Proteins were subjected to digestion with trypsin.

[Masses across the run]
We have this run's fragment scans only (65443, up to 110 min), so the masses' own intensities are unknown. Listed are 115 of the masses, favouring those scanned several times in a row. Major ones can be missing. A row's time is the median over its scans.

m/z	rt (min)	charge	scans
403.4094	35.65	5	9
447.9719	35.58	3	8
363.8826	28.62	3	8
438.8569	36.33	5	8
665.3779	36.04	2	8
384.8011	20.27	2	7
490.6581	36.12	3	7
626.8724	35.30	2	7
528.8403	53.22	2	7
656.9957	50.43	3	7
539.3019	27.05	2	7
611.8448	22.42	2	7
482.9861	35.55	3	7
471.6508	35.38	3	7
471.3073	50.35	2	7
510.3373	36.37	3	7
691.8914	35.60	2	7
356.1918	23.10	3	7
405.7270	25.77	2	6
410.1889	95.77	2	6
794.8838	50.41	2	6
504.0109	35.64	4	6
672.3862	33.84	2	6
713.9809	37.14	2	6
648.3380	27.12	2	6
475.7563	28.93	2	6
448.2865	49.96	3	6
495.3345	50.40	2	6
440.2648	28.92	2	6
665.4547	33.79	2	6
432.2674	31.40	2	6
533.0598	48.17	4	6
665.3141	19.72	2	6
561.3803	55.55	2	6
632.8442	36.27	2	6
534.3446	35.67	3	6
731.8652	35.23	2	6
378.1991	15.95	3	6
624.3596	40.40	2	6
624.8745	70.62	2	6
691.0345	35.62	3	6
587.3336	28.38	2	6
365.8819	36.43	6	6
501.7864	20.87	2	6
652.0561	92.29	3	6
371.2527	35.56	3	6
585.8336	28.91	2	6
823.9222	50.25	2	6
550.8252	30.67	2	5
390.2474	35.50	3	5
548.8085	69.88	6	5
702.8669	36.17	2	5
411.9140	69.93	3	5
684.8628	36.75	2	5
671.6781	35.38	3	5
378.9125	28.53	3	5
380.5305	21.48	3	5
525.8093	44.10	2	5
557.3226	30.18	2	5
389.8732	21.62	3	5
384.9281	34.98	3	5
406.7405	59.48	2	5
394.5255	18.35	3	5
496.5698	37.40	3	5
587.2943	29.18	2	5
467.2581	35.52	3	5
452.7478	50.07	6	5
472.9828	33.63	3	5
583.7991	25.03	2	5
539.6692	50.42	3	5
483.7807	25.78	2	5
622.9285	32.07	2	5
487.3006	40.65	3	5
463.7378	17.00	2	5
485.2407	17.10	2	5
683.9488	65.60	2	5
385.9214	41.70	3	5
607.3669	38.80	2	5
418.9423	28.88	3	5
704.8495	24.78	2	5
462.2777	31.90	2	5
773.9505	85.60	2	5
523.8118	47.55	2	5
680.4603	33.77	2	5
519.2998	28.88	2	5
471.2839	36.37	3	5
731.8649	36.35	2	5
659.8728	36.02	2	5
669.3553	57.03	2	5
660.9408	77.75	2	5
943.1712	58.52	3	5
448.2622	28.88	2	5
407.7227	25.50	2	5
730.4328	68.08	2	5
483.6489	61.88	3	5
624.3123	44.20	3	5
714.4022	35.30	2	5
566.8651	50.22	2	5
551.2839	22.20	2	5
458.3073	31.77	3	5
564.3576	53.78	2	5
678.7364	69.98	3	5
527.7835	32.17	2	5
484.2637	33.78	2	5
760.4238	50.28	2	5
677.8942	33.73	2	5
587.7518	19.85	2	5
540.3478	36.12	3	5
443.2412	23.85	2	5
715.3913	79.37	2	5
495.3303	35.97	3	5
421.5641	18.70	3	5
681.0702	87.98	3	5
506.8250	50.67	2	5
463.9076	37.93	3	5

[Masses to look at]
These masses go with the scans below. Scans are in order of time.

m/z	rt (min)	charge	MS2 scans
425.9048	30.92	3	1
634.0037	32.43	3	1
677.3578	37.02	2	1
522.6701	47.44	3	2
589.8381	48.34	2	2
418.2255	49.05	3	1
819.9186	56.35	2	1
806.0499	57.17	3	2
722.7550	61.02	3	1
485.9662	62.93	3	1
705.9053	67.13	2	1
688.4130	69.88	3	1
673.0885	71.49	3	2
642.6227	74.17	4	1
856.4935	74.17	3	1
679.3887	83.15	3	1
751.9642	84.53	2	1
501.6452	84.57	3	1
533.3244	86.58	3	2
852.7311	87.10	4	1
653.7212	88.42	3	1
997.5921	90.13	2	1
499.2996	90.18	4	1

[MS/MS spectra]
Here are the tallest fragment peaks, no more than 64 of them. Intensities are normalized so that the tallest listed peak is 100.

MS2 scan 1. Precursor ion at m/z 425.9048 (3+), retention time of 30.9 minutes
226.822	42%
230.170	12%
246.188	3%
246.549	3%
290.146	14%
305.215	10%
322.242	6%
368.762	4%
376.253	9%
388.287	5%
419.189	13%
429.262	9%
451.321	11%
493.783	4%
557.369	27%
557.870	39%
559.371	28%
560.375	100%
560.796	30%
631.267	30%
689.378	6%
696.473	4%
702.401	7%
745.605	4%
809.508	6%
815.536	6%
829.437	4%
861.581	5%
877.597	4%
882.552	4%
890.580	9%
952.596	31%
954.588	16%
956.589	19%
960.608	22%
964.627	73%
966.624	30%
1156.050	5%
Plausible peptides:
1. [TMTpro]-ALRPDEDR (90%)
Peak assignments:
290.146,y2
305.215,tag ion
376.253,b1
419.189,y3
429.262,b5^2
493.783,b6^2
631.267,y5

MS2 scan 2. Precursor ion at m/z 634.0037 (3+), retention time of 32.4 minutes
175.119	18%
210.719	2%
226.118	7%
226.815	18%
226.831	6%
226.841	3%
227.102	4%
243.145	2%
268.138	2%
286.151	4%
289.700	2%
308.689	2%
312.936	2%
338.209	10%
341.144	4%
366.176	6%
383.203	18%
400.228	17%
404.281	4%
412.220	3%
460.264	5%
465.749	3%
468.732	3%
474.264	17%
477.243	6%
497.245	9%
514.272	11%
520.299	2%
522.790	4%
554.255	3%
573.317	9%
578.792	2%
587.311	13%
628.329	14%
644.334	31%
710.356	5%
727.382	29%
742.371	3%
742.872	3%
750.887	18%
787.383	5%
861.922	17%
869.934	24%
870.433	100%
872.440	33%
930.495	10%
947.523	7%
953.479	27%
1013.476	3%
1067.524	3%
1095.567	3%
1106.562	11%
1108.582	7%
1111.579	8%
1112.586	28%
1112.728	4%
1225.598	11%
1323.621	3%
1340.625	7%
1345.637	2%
Plausible peptides:
1. [TMTpro]-VRDTGNPENVNPQR (99%)
Peak assignments:
175.119,y1
226.118,internal PQ
227.102,internal PE
286.151,y2-NH3
338.209,b3^2
341.144,internal NPE
383.203,y3-NH3
400.228,y3
404.281,b1
465.749,b6-NH3^2
468.732,y8-NH3^2
474.264,b6^2
477.243,y8^2
497.245,y4-NH3
514.272,y4
522.790,b7^2
554.255,y10-NH3^2
578.792,b8-NH3^2
587.311,b8^2
628.329,prec-NH3^3
644.334,b9^2
710.356,y6-NH3
727.382,y6
742.371,b11-NH3^2
742.872,b11-NH3^2 iso1
750.887,b11^2
930.495,b6-NH3
947.523,b6
953.479,y8
1067.524,y9
1225.598,y11
1340.625,y12

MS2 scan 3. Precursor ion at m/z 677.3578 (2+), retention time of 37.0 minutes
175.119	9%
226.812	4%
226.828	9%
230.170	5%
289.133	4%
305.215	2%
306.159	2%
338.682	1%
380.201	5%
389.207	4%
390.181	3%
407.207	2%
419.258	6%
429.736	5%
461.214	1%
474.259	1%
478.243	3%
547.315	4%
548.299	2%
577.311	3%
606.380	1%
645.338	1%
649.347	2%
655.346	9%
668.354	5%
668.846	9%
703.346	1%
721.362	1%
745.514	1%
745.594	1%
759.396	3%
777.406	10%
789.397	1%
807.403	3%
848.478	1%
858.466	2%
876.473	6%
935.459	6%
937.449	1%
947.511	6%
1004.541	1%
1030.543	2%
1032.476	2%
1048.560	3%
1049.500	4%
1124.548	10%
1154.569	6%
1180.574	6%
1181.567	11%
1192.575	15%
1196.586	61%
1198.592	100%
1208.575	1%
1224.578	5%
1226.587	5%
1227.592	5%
Plausible peptides:
1. [TMTpro]-NQETVATMR (99%)
Peak assignments:
175.119,y1
289.133,y2-NH3
305.215,tag ion
306.159,y2
390.181,y3-NH3
407.207,y3
419.258,b1
461.214,y4-NH3
478.243,y4
547.315,b2
577.311,y5
668.354,prec-H2O^2
668.846,prec-NH3^2
759.396,b4-H2O
777.406,b4
789.397,y7-H2O
807.403,y7
848.478,a5
858.466,b5-H2O
876.473,b5
935.459,y8
947.511,b6
1030.543,b7-H2O
1048.560,b7

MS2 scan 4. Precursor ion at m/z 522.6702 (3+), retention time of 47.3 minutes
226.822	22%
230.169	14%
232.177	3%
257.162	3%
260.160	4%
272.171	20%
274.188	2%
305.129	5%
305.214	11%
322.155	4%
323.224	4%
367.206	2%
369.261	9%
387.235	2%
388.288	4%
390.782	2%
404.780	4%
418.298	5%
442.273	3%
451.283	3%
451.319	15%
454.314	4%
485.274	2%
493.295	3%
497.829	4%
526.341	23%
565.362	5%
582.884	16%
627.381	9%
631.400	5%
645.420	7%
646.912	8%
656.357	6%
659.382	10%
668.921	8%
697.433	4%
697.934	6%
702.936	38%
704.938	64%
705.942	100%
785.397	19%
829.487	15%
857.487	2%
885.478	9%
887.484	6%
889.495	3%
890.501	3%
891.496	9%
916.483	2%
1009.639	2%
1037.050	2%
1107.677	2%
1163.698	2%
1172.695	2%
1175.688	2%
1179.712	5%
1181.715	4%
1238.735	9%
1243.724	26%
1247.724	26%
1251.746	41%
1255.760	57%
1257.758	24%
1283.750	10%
Plausible peptides:
1. [TMTpro]-K[TMTpro]AVSGLQVR (90%)
Peak assignments:
257.162,y2-NH3
274.188,y2
305.214,tag ion
369.261,b1^2
404.780,b2^2
454.314,b3^2
497.829,b4^2
526.341,b5^2
582.884,b6^2
646.912,b7^2
659.382,y6
829.487,y8

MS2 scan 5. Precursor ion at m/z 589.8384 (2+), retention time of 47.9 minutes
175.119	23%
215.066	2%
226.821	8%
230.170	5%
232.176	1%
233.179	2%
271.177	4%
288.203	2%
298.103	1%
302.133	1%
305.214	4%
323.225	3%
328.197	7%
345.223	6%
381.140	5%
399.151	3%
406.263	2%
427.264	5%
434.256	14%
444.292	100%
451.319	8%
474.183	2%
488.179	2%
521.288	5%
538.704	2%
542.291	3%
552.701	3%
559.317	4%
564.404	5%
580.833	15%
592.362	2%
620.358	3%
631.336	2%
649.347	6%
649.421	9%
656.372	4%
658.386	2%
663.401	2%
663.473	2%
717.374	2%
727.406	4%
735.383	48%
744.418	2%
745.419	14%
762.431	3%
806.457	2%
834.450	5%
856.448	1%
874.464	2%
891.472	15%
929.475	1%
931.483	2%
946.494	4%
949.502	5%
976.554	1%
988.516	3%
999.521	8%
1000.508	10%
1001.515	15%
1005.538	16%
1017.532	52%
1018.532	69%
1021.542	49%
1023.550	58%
Plausible peptides:
1. [TMTpro]-ESVDVGIR (99%)
Peak assignments:
175.119,y1
271.177,y2-NH3
288.203,y2
302.133,internal SVD
305.214,tag ion
328.197,y3-NH3
345.223,y3
406.263,a1
427.264,y4-NH3
434.256,b1
444.292,y4
521.288,b2
542.291,y5-NH3
559.317,y5
580.833,prec-H2O^2
592.362,a3
620.358,b3
658.386,y6
717.374,b4-H2O
727.406,y7-H2O
735.383,b4
745.419,y7
806.457,a5
834.450,b5
891.472,b6

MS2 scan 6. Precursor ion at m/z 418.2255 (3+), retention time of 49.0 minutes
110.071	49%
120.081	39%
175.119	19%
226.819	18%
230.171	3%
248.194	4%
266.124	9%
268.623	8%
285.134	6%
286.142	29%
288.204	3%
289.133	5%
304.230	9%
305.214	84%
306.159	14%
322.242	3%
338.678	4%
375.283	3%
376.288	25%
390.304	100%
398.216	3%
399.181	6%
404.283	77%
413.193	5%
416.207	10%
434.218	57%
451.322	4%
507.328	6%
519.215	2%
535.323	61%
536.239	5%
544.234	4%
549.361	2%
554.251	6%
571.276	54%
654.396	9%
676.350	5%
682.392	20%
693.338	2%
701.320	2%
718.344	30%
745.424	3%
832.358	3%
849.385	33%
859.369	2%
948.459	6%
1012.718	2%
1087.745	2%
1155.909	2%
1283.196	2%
Plausible peptides:
1. [TMTpro]-VMFHQMR (99%)
Peak assignments:
110.071,imm. H
120.081,imm. F
175.119,y1
266.124,internal HQ
285.134,internal FH
286.142,y4^2
289.133,y2-NH3
305.214,tag ion
306.159,y2
376.288,a1
404.283,b1
413.193,internal FHQ
416.207,y3-H2O
434.218,y3
507.328,a2
535.323,b2
544.234,internal MFHQ
554.251,y4-NH3
571.276,y4
654.396,a3
682.392,b3
701.320,y5-NH3
718.344,y5
832.358,y6-NH3
849.385,y6

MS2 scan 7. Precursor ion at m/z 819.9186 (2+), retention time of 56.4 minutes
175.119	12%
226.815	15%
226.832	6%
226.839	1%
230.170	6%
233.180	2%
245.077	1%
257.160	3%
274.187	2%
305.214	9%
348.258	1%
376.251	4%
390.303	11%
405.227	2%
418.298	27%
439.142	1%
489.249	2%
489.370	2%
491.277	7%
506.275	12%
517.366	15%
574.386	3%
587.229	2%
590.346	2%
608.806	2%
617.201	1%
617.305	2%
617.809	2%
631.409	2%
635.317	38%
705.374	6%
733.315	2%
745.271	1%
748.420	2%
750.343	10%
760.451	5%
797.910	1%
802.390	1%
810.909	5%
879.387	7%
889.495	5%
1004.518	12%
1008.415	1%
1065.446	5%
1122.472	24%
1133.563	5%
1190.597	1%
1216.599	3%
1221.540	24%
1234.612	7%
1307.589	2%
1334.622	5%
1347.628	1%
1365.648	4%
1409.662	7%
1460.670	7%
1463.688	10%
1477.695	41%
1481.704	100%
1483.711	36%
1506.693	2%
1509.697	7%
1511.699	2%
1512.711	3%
Plausible peptides:
1. [TMTpro]-LVGGEEDETMVR (99%)
Peak assignments:
175.119,y1
245.077,internal ED
257.160,y2-NH3
274.187,y2
305.214,tag ion
390.303,a1
405.227,y3
418.298,b1
489.249,y4-NH3
489.370,a2
506.275,y4
517.366,b2
574.386,b3
617.305,y5-H2O
631.409,b4
635.317,y5
733.315,y6-NH3
750.343,y6
760.451,b5
810.909,prec-H2O^2
879.387,y7
889.495,b6
1004.518,b7
1065.446,y9
1122.472,y10
1133.563,b8
1216.599,b9-H2O
1221.540,y11
1234.612,b9
1347.628,b10-H2O
1365.648,b10

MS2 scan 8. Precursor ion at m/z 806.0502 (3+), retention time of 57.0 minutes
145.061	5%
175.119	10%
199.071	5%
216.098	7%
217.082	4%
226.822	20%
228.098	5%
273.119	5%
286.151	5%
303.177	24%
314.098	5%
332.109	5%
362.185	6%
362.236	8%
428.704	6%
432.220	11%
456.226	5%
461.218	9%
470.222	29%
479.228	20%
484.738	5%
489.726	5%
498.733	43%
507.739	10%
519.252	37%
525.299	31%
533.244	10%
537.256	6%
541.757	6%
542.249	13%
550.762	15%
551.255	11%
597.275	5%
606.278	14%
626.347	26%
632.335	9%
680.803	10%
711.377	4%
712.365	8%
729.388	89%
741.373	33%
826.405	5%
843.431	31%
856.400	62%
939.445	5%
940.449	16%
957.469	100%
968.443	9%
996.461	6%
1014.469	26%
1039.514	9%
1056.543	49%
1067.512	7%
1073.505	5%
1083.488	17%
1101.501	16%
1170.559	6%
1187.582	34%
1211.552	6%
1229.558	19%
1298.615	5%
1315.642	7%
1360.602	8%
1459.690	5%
Plausible peptides:
1. [TMTpro]-GYTDDTGSQMVNNPLSEQR (99%)
Peak assignments:
145.061,internal GS
175.119,y1
199.071,internal TD-H2O
216.098,internal SQ
217.082,internal TD
273.119,internal GSQ
286.151,y2-NH3
303.177,y2
314.098,internal TDD-H2O
332.109,internal TDD
362.236,b1
432.220,y3
519.252,y4
525.299,b2
626.347,b3
632.335,y5
711.377,y6-H2O
712.365,y6-NH3
729.388,y6
741.373,b4
826.405,y7-NH3
843.431,y7
856.400,b5
939.445,b6-H2O
940.449,y8-NH3
957.469,y8
996.461,b7-H2O
1014.469,b7
1039.514,y9-NH3
1056.543,y9
1073.505,a8
1083.488,b8-H2O
1101.501,b8
1170.559,y10-NH3
1187.582,y10
1211.552,b9-H2O
1229.558,b9
1298.615,y11-NH3
1315.642,y11
1360.602,b10

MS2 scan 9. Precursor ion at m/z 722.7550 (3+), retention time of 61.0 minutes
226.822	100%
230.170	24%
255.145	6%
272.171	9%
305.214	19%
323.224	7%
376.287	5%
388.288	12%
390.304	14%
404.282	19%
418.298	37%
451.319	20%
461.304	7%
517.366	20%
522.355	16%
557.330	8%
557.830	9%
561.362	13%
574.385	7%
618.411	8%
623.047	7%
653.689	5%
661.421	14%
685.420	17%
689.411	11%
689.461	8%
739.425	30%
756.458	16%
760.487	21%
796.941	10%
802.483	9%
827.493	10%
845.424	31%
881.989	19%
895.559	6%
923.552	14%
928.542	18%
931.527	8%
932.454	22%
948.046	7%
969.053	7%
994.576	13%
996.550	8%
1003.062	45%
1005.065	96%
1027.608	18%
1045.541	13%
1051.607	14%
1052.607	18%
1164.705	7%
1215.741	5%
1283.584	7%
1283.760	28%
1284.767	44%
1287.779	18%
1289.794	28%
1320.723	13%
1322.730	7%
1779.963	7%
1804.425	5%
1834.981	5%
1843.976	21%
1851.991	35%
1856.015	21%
Plausible peptides:
1. [TMTpro]-VGIDK[TMTpro]LSPGQYQPR (99%)
Peak assignments:
255.145,y2-NH3
272.171,y2
305.214,tag ion
376.287,a1
404.282,b1
461.304,b2
561.362,b5^2
574.385,b3
661.421,b7^2
689.411,b4
739.425,y10^2
796.941,y11^2
802.483,b10^2
845.424,y7
881.989,y13^2
932.454,y8
948.046,b12^2
1045.541,y9
Probably mixed in: [TMTpro]-IVTAAYAK[TMTpro], 2+, precursor 722.95. Ions: y1 451.319, b2 517.366, y2 522.355, b3 618.411, y3 685.420, y4 756.458, b5 760.487, y5 827.493, b6 923.552, y6 928.542, y7 1027.608

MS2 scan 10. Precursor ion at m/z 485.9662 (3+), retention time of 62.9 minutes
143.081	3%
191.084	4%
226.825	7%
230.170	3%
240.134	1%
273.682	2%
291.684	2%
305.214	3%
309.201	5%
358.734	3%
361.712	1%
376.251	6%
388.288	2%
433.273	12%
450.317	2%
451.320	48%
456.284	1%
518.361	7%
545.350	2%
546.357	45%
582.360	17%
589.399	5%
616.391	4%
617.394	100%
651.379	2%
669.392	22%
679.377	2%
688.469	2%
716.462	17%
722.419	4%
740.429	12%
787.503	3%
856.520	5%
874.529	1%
Plausible peptides:
1. [TMTpro]-AGLAVASMK[TMTpro] (99%)
Peak assignments:
291.684,y2^2
305.214,tag ion
361.712,y4-H2O^2
376.251,b1
433.273,b2
451.320,y1
518.361,a3
546.357,b3
582.360,y2
589.399,a4
617.394,b4
651.379,y3-H2O
669.392,y3
688.469,a5
716.462,b5
722.419,y4-H2O
740.429,y4
787.503,b6
856.520,b7-H2O
874.529,b7

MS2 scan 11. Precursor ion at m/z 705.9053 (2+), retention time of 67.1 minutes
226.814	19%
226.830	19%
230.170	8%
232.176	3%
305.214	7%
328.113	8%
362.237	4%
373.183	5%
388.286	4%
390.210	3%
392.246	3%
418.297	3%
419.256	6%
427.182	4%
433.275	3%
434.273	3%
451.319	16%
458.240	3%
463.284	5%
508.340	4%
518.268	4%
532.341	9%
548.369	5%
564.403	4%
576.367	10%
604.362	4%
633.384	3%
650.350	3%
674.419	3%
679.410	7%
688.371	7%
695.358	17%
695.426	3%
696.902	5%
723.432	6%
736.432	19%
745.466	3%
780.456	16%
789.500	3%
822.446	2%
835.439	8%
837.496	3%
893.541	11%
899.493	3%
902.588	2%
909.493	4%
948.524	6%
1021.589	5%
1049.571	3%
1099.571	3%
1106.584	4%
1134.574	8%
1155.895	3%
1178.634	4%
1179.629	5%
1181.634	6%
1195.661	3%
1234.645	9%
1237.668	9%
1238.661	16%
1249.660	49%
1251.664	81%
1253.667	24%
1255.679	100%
Plausible peptides:
1. [TMTpro]-GTLFGLQTGGR (99%)
Peak assignments:
305.214,tag ion
362.237,b1
373.183,y4-NH3
390.210,y4
463.284,b2
518.268,y5
548.369,a3
576.367,b3
688.371,y7
696.902,prec-H2O^2
723.432,b4
780.456,b5
835.439,y8
893.541,b6
948.524,y9
1021.589,b7
1049.571,y10

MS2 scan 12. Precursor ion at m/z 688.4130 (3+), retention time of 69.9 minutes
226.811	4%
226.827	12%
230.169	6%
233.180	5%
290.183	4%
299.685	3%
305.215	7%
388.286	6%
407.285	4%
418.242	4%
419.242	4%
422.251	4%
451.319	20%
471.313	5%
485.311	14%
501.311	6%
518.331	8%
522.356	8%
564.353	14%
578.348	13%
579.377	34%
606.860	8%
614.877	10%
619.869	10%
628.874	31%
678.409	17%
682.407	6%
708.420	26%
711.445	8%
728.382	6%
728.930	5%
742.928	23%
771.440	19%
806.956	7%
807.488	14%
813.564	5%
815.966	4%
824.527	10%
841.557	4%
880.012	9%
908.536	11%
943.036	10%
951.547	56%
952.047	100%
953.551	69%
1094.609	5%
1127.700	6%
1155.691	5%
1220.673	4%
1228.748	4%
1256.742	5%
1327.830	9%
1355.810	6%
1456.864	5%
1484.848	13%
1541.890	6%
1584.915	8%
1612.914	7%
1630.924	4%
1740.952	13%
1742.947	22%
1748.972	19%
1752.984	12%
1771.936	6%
Plausible peptides:
1. [TMTpro]-GRPLIQWTVEGAK[TMTpro] (99%)
Peak assignments:
299.685,b3-NH3^2
305.215,tag ion
451.319,y1
485.311,b6^2
501.311,b2-NH3
518.331,b2
522.356,y2
578.348,b7^2
579.377,y3
619.869,b8-H2O^2
628.874,b8^2
678.409,b9^2
682.407,prec-H2O^3
708.420,y4
711.445,b4-NH3
742.928,b10^2
771.440,b11^2
806.956,b12^2
807.488,y5
813.564,a5
824.527,b5-NH3
841.557,b5
908.536,y6
1094.609,y7
1127.700,a7
1155.691,b7
1228.748,a8
1256.742,b8
1355.810,b9
1456.864,a10
1484.848,b10
1584.915,a12
1612.914,b12

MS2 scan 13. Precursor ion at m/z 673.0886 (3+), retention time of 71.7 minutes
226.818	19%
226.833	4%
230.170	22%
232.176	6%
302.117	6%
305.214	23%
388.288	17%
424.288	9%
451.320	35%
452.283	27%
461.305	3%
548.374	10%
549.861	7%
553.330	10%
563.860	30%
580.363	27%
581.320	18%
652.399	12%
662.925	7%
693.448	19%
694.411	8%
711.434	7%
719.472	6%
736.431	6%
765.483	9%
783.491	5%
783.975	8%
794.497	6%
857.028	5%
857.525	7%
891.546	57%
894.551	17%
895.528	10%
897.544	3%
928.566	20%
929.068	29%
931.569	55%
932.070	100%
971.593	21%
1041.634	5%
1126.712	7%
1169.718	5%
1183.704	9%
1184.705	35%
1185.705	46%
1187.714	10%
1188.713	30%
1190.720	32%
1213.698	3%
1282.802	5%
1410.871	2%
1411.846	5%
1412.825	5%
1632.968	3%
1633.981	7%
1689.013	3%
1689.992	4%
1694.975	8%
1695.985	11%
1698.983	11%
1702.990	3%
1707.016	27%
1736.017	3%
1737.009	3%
Plausible peptides:
1. [TMTpro]-FELK[TMTpro]PTLEK[TMTpro] (99%)
Peak assignments:
305.214,tag ion
424.288,a1
451.320,y1
452.283,b1
553.330,a2
563.860,b4^2
580.363,y2
581.320,b2
693.448,y3
694.411,b3
783.491,y8^2
783.975,b8^2
794.497,y4
891.546,y5
1126.712,b4

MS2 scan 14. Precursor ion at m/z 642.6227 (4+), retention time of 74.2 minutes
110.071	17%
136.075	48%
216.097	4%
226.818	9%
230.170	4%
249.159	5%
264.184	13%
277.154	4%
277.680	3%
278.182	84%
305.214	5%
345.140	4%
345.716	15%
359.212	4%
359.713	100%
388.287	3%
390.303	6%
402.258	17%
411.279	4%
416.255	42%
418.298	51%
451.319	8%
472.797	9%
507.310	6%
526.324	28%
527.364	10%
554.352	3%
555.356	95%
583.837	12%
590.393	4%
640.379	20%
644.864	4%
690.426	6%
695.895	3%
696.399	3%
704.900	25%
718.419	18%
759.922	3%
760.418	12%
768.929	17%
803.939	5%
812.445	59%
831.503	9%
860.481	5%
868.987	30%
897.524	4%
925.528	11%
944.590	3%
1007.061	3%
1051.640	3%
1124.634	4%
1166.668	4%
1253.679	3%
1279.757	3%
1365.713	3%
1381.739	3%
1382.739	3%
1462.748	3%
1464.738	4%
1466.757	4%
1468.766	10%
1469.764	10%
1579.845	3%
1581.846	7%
Plausible peptides:
1. [TMTpro]-LHYLLSQELDTETIRK[TMTpro] (99%)
Peak assignments:
110.071,imm. H
136.075,imm. Y
216.097,internal SQ
249.159,internal YL-CO
277.154,internal YL
278.182,b2^2
305.214,tag ion
345.140,internal SQE
359.713,b3^2
390.303,a1
411.279,y4^2
416.255,b4^2
418.298,b1
451.319,y1
472.797,b5^2
507.310,b6-H2O^2
526.324,y6^2
527.364,a2
555.356,b2
583.837,y7^2
590.393,y2-NH3
640.379,y8^2
644.864,b8^2
690.426,a3
695.895,y9-H2O^2
696.399,y9-H2O^2 iso1
704.900,y9^2
718.419,b3
759.922,y10-H2O^2
760.418,y10-NH3^2
768.929,y10^2
803.939,y11-NH3^2
812.445,y11^2
831.503,b4
860.481,y12-NH3^2
868.987,y12^2
925.528,y13^2
944.590,b5
1007.061,y14^2
1051.640,y6
1166.668,y7
1279.757,y8

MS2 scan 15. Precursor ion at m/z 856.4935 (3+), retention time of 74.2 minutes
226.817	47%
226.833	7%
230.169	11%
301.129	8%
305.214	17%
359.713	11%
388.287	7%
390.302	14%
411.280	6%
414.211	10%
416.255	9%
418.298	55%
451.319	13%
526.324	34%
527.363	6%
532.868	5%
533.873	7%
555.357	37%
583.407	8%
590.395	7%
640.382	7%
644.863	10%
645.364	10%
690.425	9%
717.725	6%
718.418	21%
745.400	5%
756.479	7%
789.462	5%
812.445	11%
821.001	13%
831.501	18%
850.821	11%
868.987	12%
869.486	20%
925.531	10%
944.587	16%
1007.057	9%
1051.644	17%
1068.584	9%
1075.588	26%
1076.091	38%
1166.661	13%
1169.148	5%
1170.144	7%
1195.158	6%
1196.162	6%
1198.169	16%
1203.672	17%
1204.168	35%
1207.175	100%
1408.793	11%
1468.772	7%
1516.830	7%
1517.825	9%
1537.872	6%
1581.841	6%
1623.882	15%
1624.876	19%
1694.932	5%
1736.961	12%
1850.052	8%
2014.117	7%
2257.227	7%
Same neutral mass as scan 14, in a different charge state and at about the same time. Recurring here: that scan's y6, y6^2, y7, y8^2, y11^2, y12^2, y13^2 and y14^2.
Plausible peptides:
1. [TMTpro]-LHYLLSQELDTETIRK[TMTpro] (99%)
Peak assignments:
301.129,internal HY
305.214,tag ion
359.713,b3^2
390.302,a1
411.280,y4^2
414.211,internal HYL
416.255,b4^2
418.298,b1
451.319,y1
526.324,y6^2
527.363,a2
555.357,b2
590.395,y2-NH3
640.382,y8^2
644.863,b8^2
645.364,b8^2 iso1
690.425,a3
718.418,b3
812.445,y11^2
831.501,b4
850.821,prec-NH3^3
868.987,y12^2
869.486,y12^2 iso1
925.531,y13^2
944.587,b5
1007.057,y14^2
1051.644,y6
1075.588,y15^2
1076.091,y15^2 iso1
1166.661,y7
1408.793,y9
1516.830,b10
1517.825,b10 iso1
1623.882,y11
1624.876,y11 iso1
1736.961,y12
1850.052,y13

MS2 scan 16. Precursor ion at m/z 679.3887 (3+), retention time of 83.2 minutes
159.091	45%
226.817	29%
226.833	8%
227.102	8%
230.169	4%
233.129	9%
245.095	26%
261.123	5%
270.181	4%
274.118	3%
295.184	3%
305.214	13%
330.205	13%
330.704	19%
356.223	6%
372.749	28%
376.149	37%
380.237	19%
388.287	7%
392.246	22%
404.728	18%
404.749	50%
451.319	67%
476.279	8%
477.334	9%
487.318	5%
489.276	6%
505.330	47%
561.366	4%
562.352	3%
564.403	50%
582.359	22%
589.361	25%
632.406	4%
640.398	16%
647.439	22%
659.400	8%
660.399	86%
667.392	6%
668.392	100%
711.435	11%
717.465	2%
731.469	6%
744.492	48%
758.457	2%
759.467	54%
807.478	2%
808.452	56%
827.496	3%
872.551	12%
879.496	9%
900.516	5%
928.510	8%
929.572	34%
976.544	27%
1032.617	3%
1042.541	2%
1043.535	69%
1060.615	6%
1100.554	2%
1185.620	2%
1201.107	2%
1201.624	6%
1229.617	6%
Plausible peptides:
1. [TMTpro]-NGLAVLGMPAPEK[TMTpro]M (99%)
Peak assignments:
270.181,internal VLG
305.214,tag ion
404.728,y4^2
476.279,b2
561.366,a3
582.359,y2
589.361,b3
632.406,a4
659.400,internal PEK[TMTpro]
660.399,b4
731.469,a5
759.467,b5
808.452,y4
827.496,internal PAPEK[TMTpro]
872.551,b6
879.496,y5
929.572,b7
976.544,y6
1032.617,a8
1060.615,b8
Probably mixed in: [TMTpro]-SIYPYDWPM[Oxidation]IK[TMTpro], 3+, precursor 679.71. Ions: y1 451.319, b2 505.330, y2 564.403, b3 668.392, y3 711.435, b5 928.510, b6 1043.535, b7 1229.617

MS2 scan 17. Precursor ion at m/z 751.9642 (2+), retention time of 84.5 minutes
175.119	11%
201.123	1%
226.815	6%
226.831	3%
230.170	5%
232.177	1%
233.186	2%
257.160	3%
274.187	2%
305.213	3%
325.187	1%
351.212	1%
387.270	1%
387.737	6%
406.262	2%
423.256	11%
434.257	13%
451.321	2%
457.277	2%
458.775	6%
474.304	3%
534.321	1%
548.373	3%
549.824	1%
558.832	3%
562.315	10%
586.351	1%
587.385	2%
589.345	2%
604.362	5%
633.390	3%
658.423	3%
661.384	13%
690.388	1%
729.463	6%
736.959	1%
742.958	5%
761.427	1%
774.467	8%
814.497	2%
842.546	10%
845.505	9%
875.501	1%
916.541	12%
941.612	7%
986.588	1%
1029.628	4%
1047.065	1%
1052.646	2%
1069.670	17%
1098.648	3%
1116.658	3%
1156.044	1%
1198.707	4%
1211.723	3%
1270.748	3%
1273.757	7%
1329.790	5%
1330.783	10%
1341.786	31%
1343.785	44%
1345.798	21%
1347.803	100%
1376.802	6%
Plausible peptides:
1. [TMTpro]-EQVLAAISLVR (99%)
Peak assignments:
175.119,y1
257.160,y2-NH3
274.187,y2
305.213,tag ion
387.270,y3
406.262,a1
434.257,b1
457.277,y4-NH3
474.304,y4
534.321,a2
562.315,b2
587.385,y5
633.390,a3
658.423,y6
661.384,b3
729.463,y7
742.958,prec-H2O^2
774.467,b4
842.546,y8
845.505,b5
916.541,b6
941.612,y9
1029.628,b7
1052.646,y10-NH3
1069.670,y10
1098.648,b8-H2O
1116.658,b8
1211.723,b9-H2O

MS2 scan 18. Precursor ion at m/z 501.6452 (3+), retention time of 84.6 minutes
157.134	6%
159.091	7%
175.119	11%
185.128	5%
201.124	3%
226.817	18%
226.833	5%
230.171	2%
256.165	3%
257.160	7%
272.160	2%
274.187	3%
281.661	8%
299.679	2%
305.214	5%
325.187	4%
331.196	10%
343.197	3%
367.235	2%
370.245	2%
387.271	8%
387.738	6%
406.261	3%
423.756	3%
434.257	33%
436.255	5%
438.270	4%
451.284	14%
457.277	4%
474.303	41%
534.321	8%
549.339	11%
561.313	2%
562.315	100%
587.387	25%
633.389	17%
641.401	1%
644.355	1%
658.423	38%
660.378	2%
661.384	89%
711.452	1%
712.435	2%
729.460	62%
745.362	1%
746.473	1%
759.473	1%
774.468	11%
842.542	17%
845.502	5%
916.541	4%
The same neutral mass as scan 17, at another charge and at about the same time. Shared peaks include scan 17's y1, y2, y3, y4, y5, y6, y7 and y8.
Plausible peptides:
1. [TMTpro]-EQVLAAISLVR (99%)
Peak assignments:
157.134,internal LA-CO
175.119,y1
185.128,internal LA
201.124,internal IS
256.165,internal LAA
257.160,y2-NH3
272.160,internal AIS
274.187,y2
305.214,tag ion
343.197,internal AAIS
370.245,y3-NH3
387.271,y3
406.261,a1
434.257,b1
457.277,y4-NH3
474.303,y4
534.321,a2
562.315,b2
587.387,y5
633.389,a3
641.401,y6-NH3
644.355,b3-NH3
658.423,y6
661.384,b3
711.452,y7-H2O
712.435,y7-NH3
729.460,y7
746.473,a4
774.468,b4
842.542,y8
845.502,b5
916.541,b6

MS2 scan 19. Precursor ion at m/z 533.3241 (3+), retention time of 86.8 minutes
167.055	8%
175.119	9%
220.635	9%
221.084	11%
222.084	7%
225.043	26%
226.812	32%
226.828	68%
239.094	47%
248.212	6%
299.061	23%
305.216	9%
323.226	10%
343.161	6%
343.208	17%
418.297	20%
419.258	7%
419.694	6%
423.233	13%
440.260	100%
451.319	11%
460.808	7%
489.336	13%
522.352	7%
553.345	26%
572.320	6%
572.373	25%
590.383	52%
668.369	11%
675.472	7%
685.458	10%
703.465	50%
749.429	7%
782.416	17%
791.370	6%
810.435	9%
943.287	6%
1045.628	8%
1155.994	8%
Plausible peptides:
1. [TMTpro]-LATLLNDIPPAR (99%)
Peak assignments:
175.119,y1
220.635,y4^2
305.216,tag ion
343.161,internal LND
343.208,y3
418.297,b1
423.233,y4-NH3
440.260,y4
489.336,b2
553.345,y5
572.373,b3-H2O
590.383,b3
668.369,y6
675.472,a4
685.458,b4-H2O
703.465,b4
782.416,y7
1045.628,b7

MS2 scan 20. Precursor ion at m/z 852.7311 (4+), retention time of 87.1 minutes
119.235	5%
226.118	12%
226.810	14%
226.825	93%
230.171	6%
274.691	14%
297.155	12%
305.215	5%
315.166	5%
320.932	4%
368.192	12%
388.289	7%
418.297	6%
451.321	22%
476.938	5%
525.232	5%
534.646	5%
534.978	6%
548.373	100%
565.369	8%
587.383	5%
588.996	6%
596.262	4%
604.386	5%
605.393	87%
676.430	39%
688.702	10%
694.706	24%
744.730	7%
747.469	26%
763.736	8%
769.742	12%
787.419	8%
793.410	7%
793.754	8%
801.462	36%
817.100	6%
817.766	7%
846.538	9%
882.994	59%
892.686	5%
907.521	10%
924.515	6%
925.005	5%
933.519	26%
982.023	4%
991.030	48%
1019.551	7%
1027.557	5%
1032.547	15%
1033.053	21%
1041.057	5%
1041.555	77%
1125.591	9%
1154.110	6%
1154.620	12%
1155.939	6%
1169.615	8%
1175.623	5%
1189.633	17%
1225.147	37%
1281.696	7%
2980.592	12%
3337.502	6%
Plausible peptides:
1. [TMTpro]-LFIDNFDK[TMTpro]YTDTPAGAALVAAGPK[TMTpro] (99%)
Peak assignments:
226.118,internal PAG
274.691,y2^2
297.155,internal PAGA
305.215,tag ion
368.192,internal PAGAA
418.297,b1
451.321,y1
548.373,y2
565.369,b2
587.383,y3-H2O
605.393,y3
676.430,y4
747.469,y5
801.462,b8^2
846.538,y6
882.994,b9^2
907.521,b5
924.515,b10-H2O^2
925.005,b10-NH3^2
933.519,b10^2
982.023,b11-H2O^2
991.030,b11^2
1032.547,b12-H2O^2
1033.053,b12-H2O^2 iso1
1041.555,b12^2
1125.591,b14^2
1154.110,b15^2
1154.620,b15^2 iso1
1169.615,b7
1189.633,b16^2
1225.147,b17^2
1281.696,b18^2

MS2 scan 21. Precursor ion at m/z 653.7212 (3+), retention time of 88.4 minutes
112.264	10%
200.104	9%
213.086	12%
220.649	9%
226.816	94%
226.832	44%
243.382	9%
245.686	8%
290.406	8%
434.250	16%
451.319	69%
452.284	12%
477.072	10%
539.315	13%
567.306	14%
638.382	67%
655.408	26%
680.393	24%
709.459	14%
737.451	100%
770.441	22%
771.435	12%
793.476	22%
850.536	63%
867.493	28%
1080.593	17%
Plausible peptides:
1. [TMTpro]-FSVVILEPDGFK[TMTpro] (99%)
Peak assignments:
213.086,internal PD
434.250,y5^2
451.319,y1
452.284,b1
539.315,b2
638.382,b3
655.408,y3
709.459,a4
737.451,b4
770.441,y4
850.536,b5
867.493,y5

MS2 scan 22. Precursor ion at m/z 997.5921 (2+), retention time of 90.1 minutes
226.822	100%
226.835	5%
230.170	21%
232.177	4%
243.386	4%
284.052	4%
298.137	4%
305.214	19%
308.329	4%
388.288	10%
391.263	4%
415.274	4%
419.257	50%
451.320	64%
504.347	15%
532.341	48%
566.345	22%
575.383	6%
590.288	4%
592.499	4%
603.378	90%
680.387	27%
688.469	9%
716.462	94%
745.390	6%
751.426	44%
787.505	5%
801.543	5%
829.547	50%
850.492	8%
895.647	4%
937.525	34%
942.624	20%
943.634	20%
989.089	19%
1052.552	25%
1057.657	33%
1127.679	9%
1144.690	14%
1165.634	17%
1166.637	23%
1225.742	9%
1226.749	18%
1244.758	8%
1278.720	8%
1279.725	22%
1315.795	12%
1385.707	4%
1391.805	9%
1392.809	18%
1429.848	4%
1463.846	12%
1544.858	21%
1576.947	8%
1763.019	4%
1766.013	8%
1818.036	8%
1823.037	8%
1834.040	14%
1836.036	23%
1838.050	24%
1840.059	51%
Plausible peptides:
1. [TMTpro]-NLALLLDSVANDK[TMTpro] (99%)
Peak assignments:
305.214,tag ion
391.263,a1
419.257,b1
451.320,y1
504.347,a2
532.341,b2
566.345,y2
575.383,a3
603.378,b3
680.387,y3
688.469,a4
716.462,b4
751.426,y4
829.547,b5
850.492,y5
937.525,y6
942.624,b6
943.634,b6 iso1
1052.552,y7
1057.657,b7
1144.690,b8
1165.634,y8
1166.637,y8 iso1
1225.742,b9-H2O
1278.720,y9
1391.805,y10

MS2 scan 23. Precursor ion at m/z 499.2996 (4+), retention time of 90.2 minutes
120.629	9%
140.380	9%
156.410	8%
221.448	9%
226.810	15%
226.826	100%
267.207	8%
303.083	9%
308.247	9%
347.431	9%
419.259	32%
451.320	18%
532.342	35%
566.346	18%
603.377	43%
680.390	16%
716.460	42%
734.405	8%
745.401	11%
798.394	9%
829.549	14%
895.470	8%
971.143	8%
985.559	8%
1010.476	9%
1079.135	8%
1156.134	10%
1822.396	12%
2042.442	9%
Same neutral mass as scan 22, at another charge and at about the same time. The peaks in common include that scan's b1, b2, b3, b4, b5, y1, y2 and y3.
Plausible peptides:
1. [TMTpro]-NLALLLDSVANDK[TMTpro] (99%)
Peak assignments:
419.259,b1
451.320,y1
532.342,b2
566.346,y2
603.377,b3
680.390,y3
716.460,b4
734.405,y4-NH3
829.549,b5

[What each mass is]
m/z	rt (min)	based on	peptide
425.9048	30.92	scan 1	[TMTpro]-ALRPDEDR
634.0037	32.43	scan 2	[TMTpro]-VRDTGNPENVNPQR
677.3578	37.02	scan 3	[TMTpro]-NQETVATMR
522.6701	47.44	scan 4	[TMTpro]-K[TMTpro]AVSGLQVR
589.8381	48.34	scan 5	[TMTpro]-ESVDVGIR
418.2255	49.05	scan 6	[TMTpro]-VMFHQMR
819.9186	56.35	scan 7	[TMTpro]-LVGGEEDETMVR
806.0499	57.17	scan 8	[TMTpro]-GYTDDTGSQMVNNPLSEQR
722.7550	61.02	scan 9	[TMTpro]-VGIDK[TMTpro]LSPGQYQPR
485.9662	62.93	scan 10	[TMTpro]-AGLAVASMK[TMTpro]
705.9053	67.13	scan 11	[TMTpro]-GTLFGLQTGGR
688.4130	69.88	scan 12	[TMTpro]-GRPLIQWTVEGAK[TMTpro]
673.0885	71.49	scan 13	[TMTpro]-FELK[TMTpro]PTLEK[TMTpro]
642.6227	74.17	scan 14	[TMTpro]-LHYLLSQELDTETIRK[TMTpro]
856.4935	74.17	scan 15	[TMTpro]-LHYLLSQELDTETIRK[TMTpro]
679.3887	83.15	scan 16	[TMTpro]-NGLAVLGMPAPEK[TMTpro]M
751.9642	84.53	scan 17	[TMTpro]-EQVLAAISLVR
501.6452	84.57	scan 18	[TMTpro]-EQVLAAISLVR
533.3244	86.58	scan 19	[TMTpro]-LATLLNDIPPAR
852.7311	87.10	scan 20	[TMTpro]-LFIDNFDK[TMTpro]YTDTPAGAALVAAGPK[TMTpro]
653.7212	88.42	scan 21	[TMTpro]-FSVVILEPDGFK[TMTpro]
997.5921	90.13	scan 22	[TMTpro]-NLALLLDSVANDK[TMTpro]
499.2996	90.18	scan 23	[TMTpro]-NLALLLDSVANDK[TMTpro]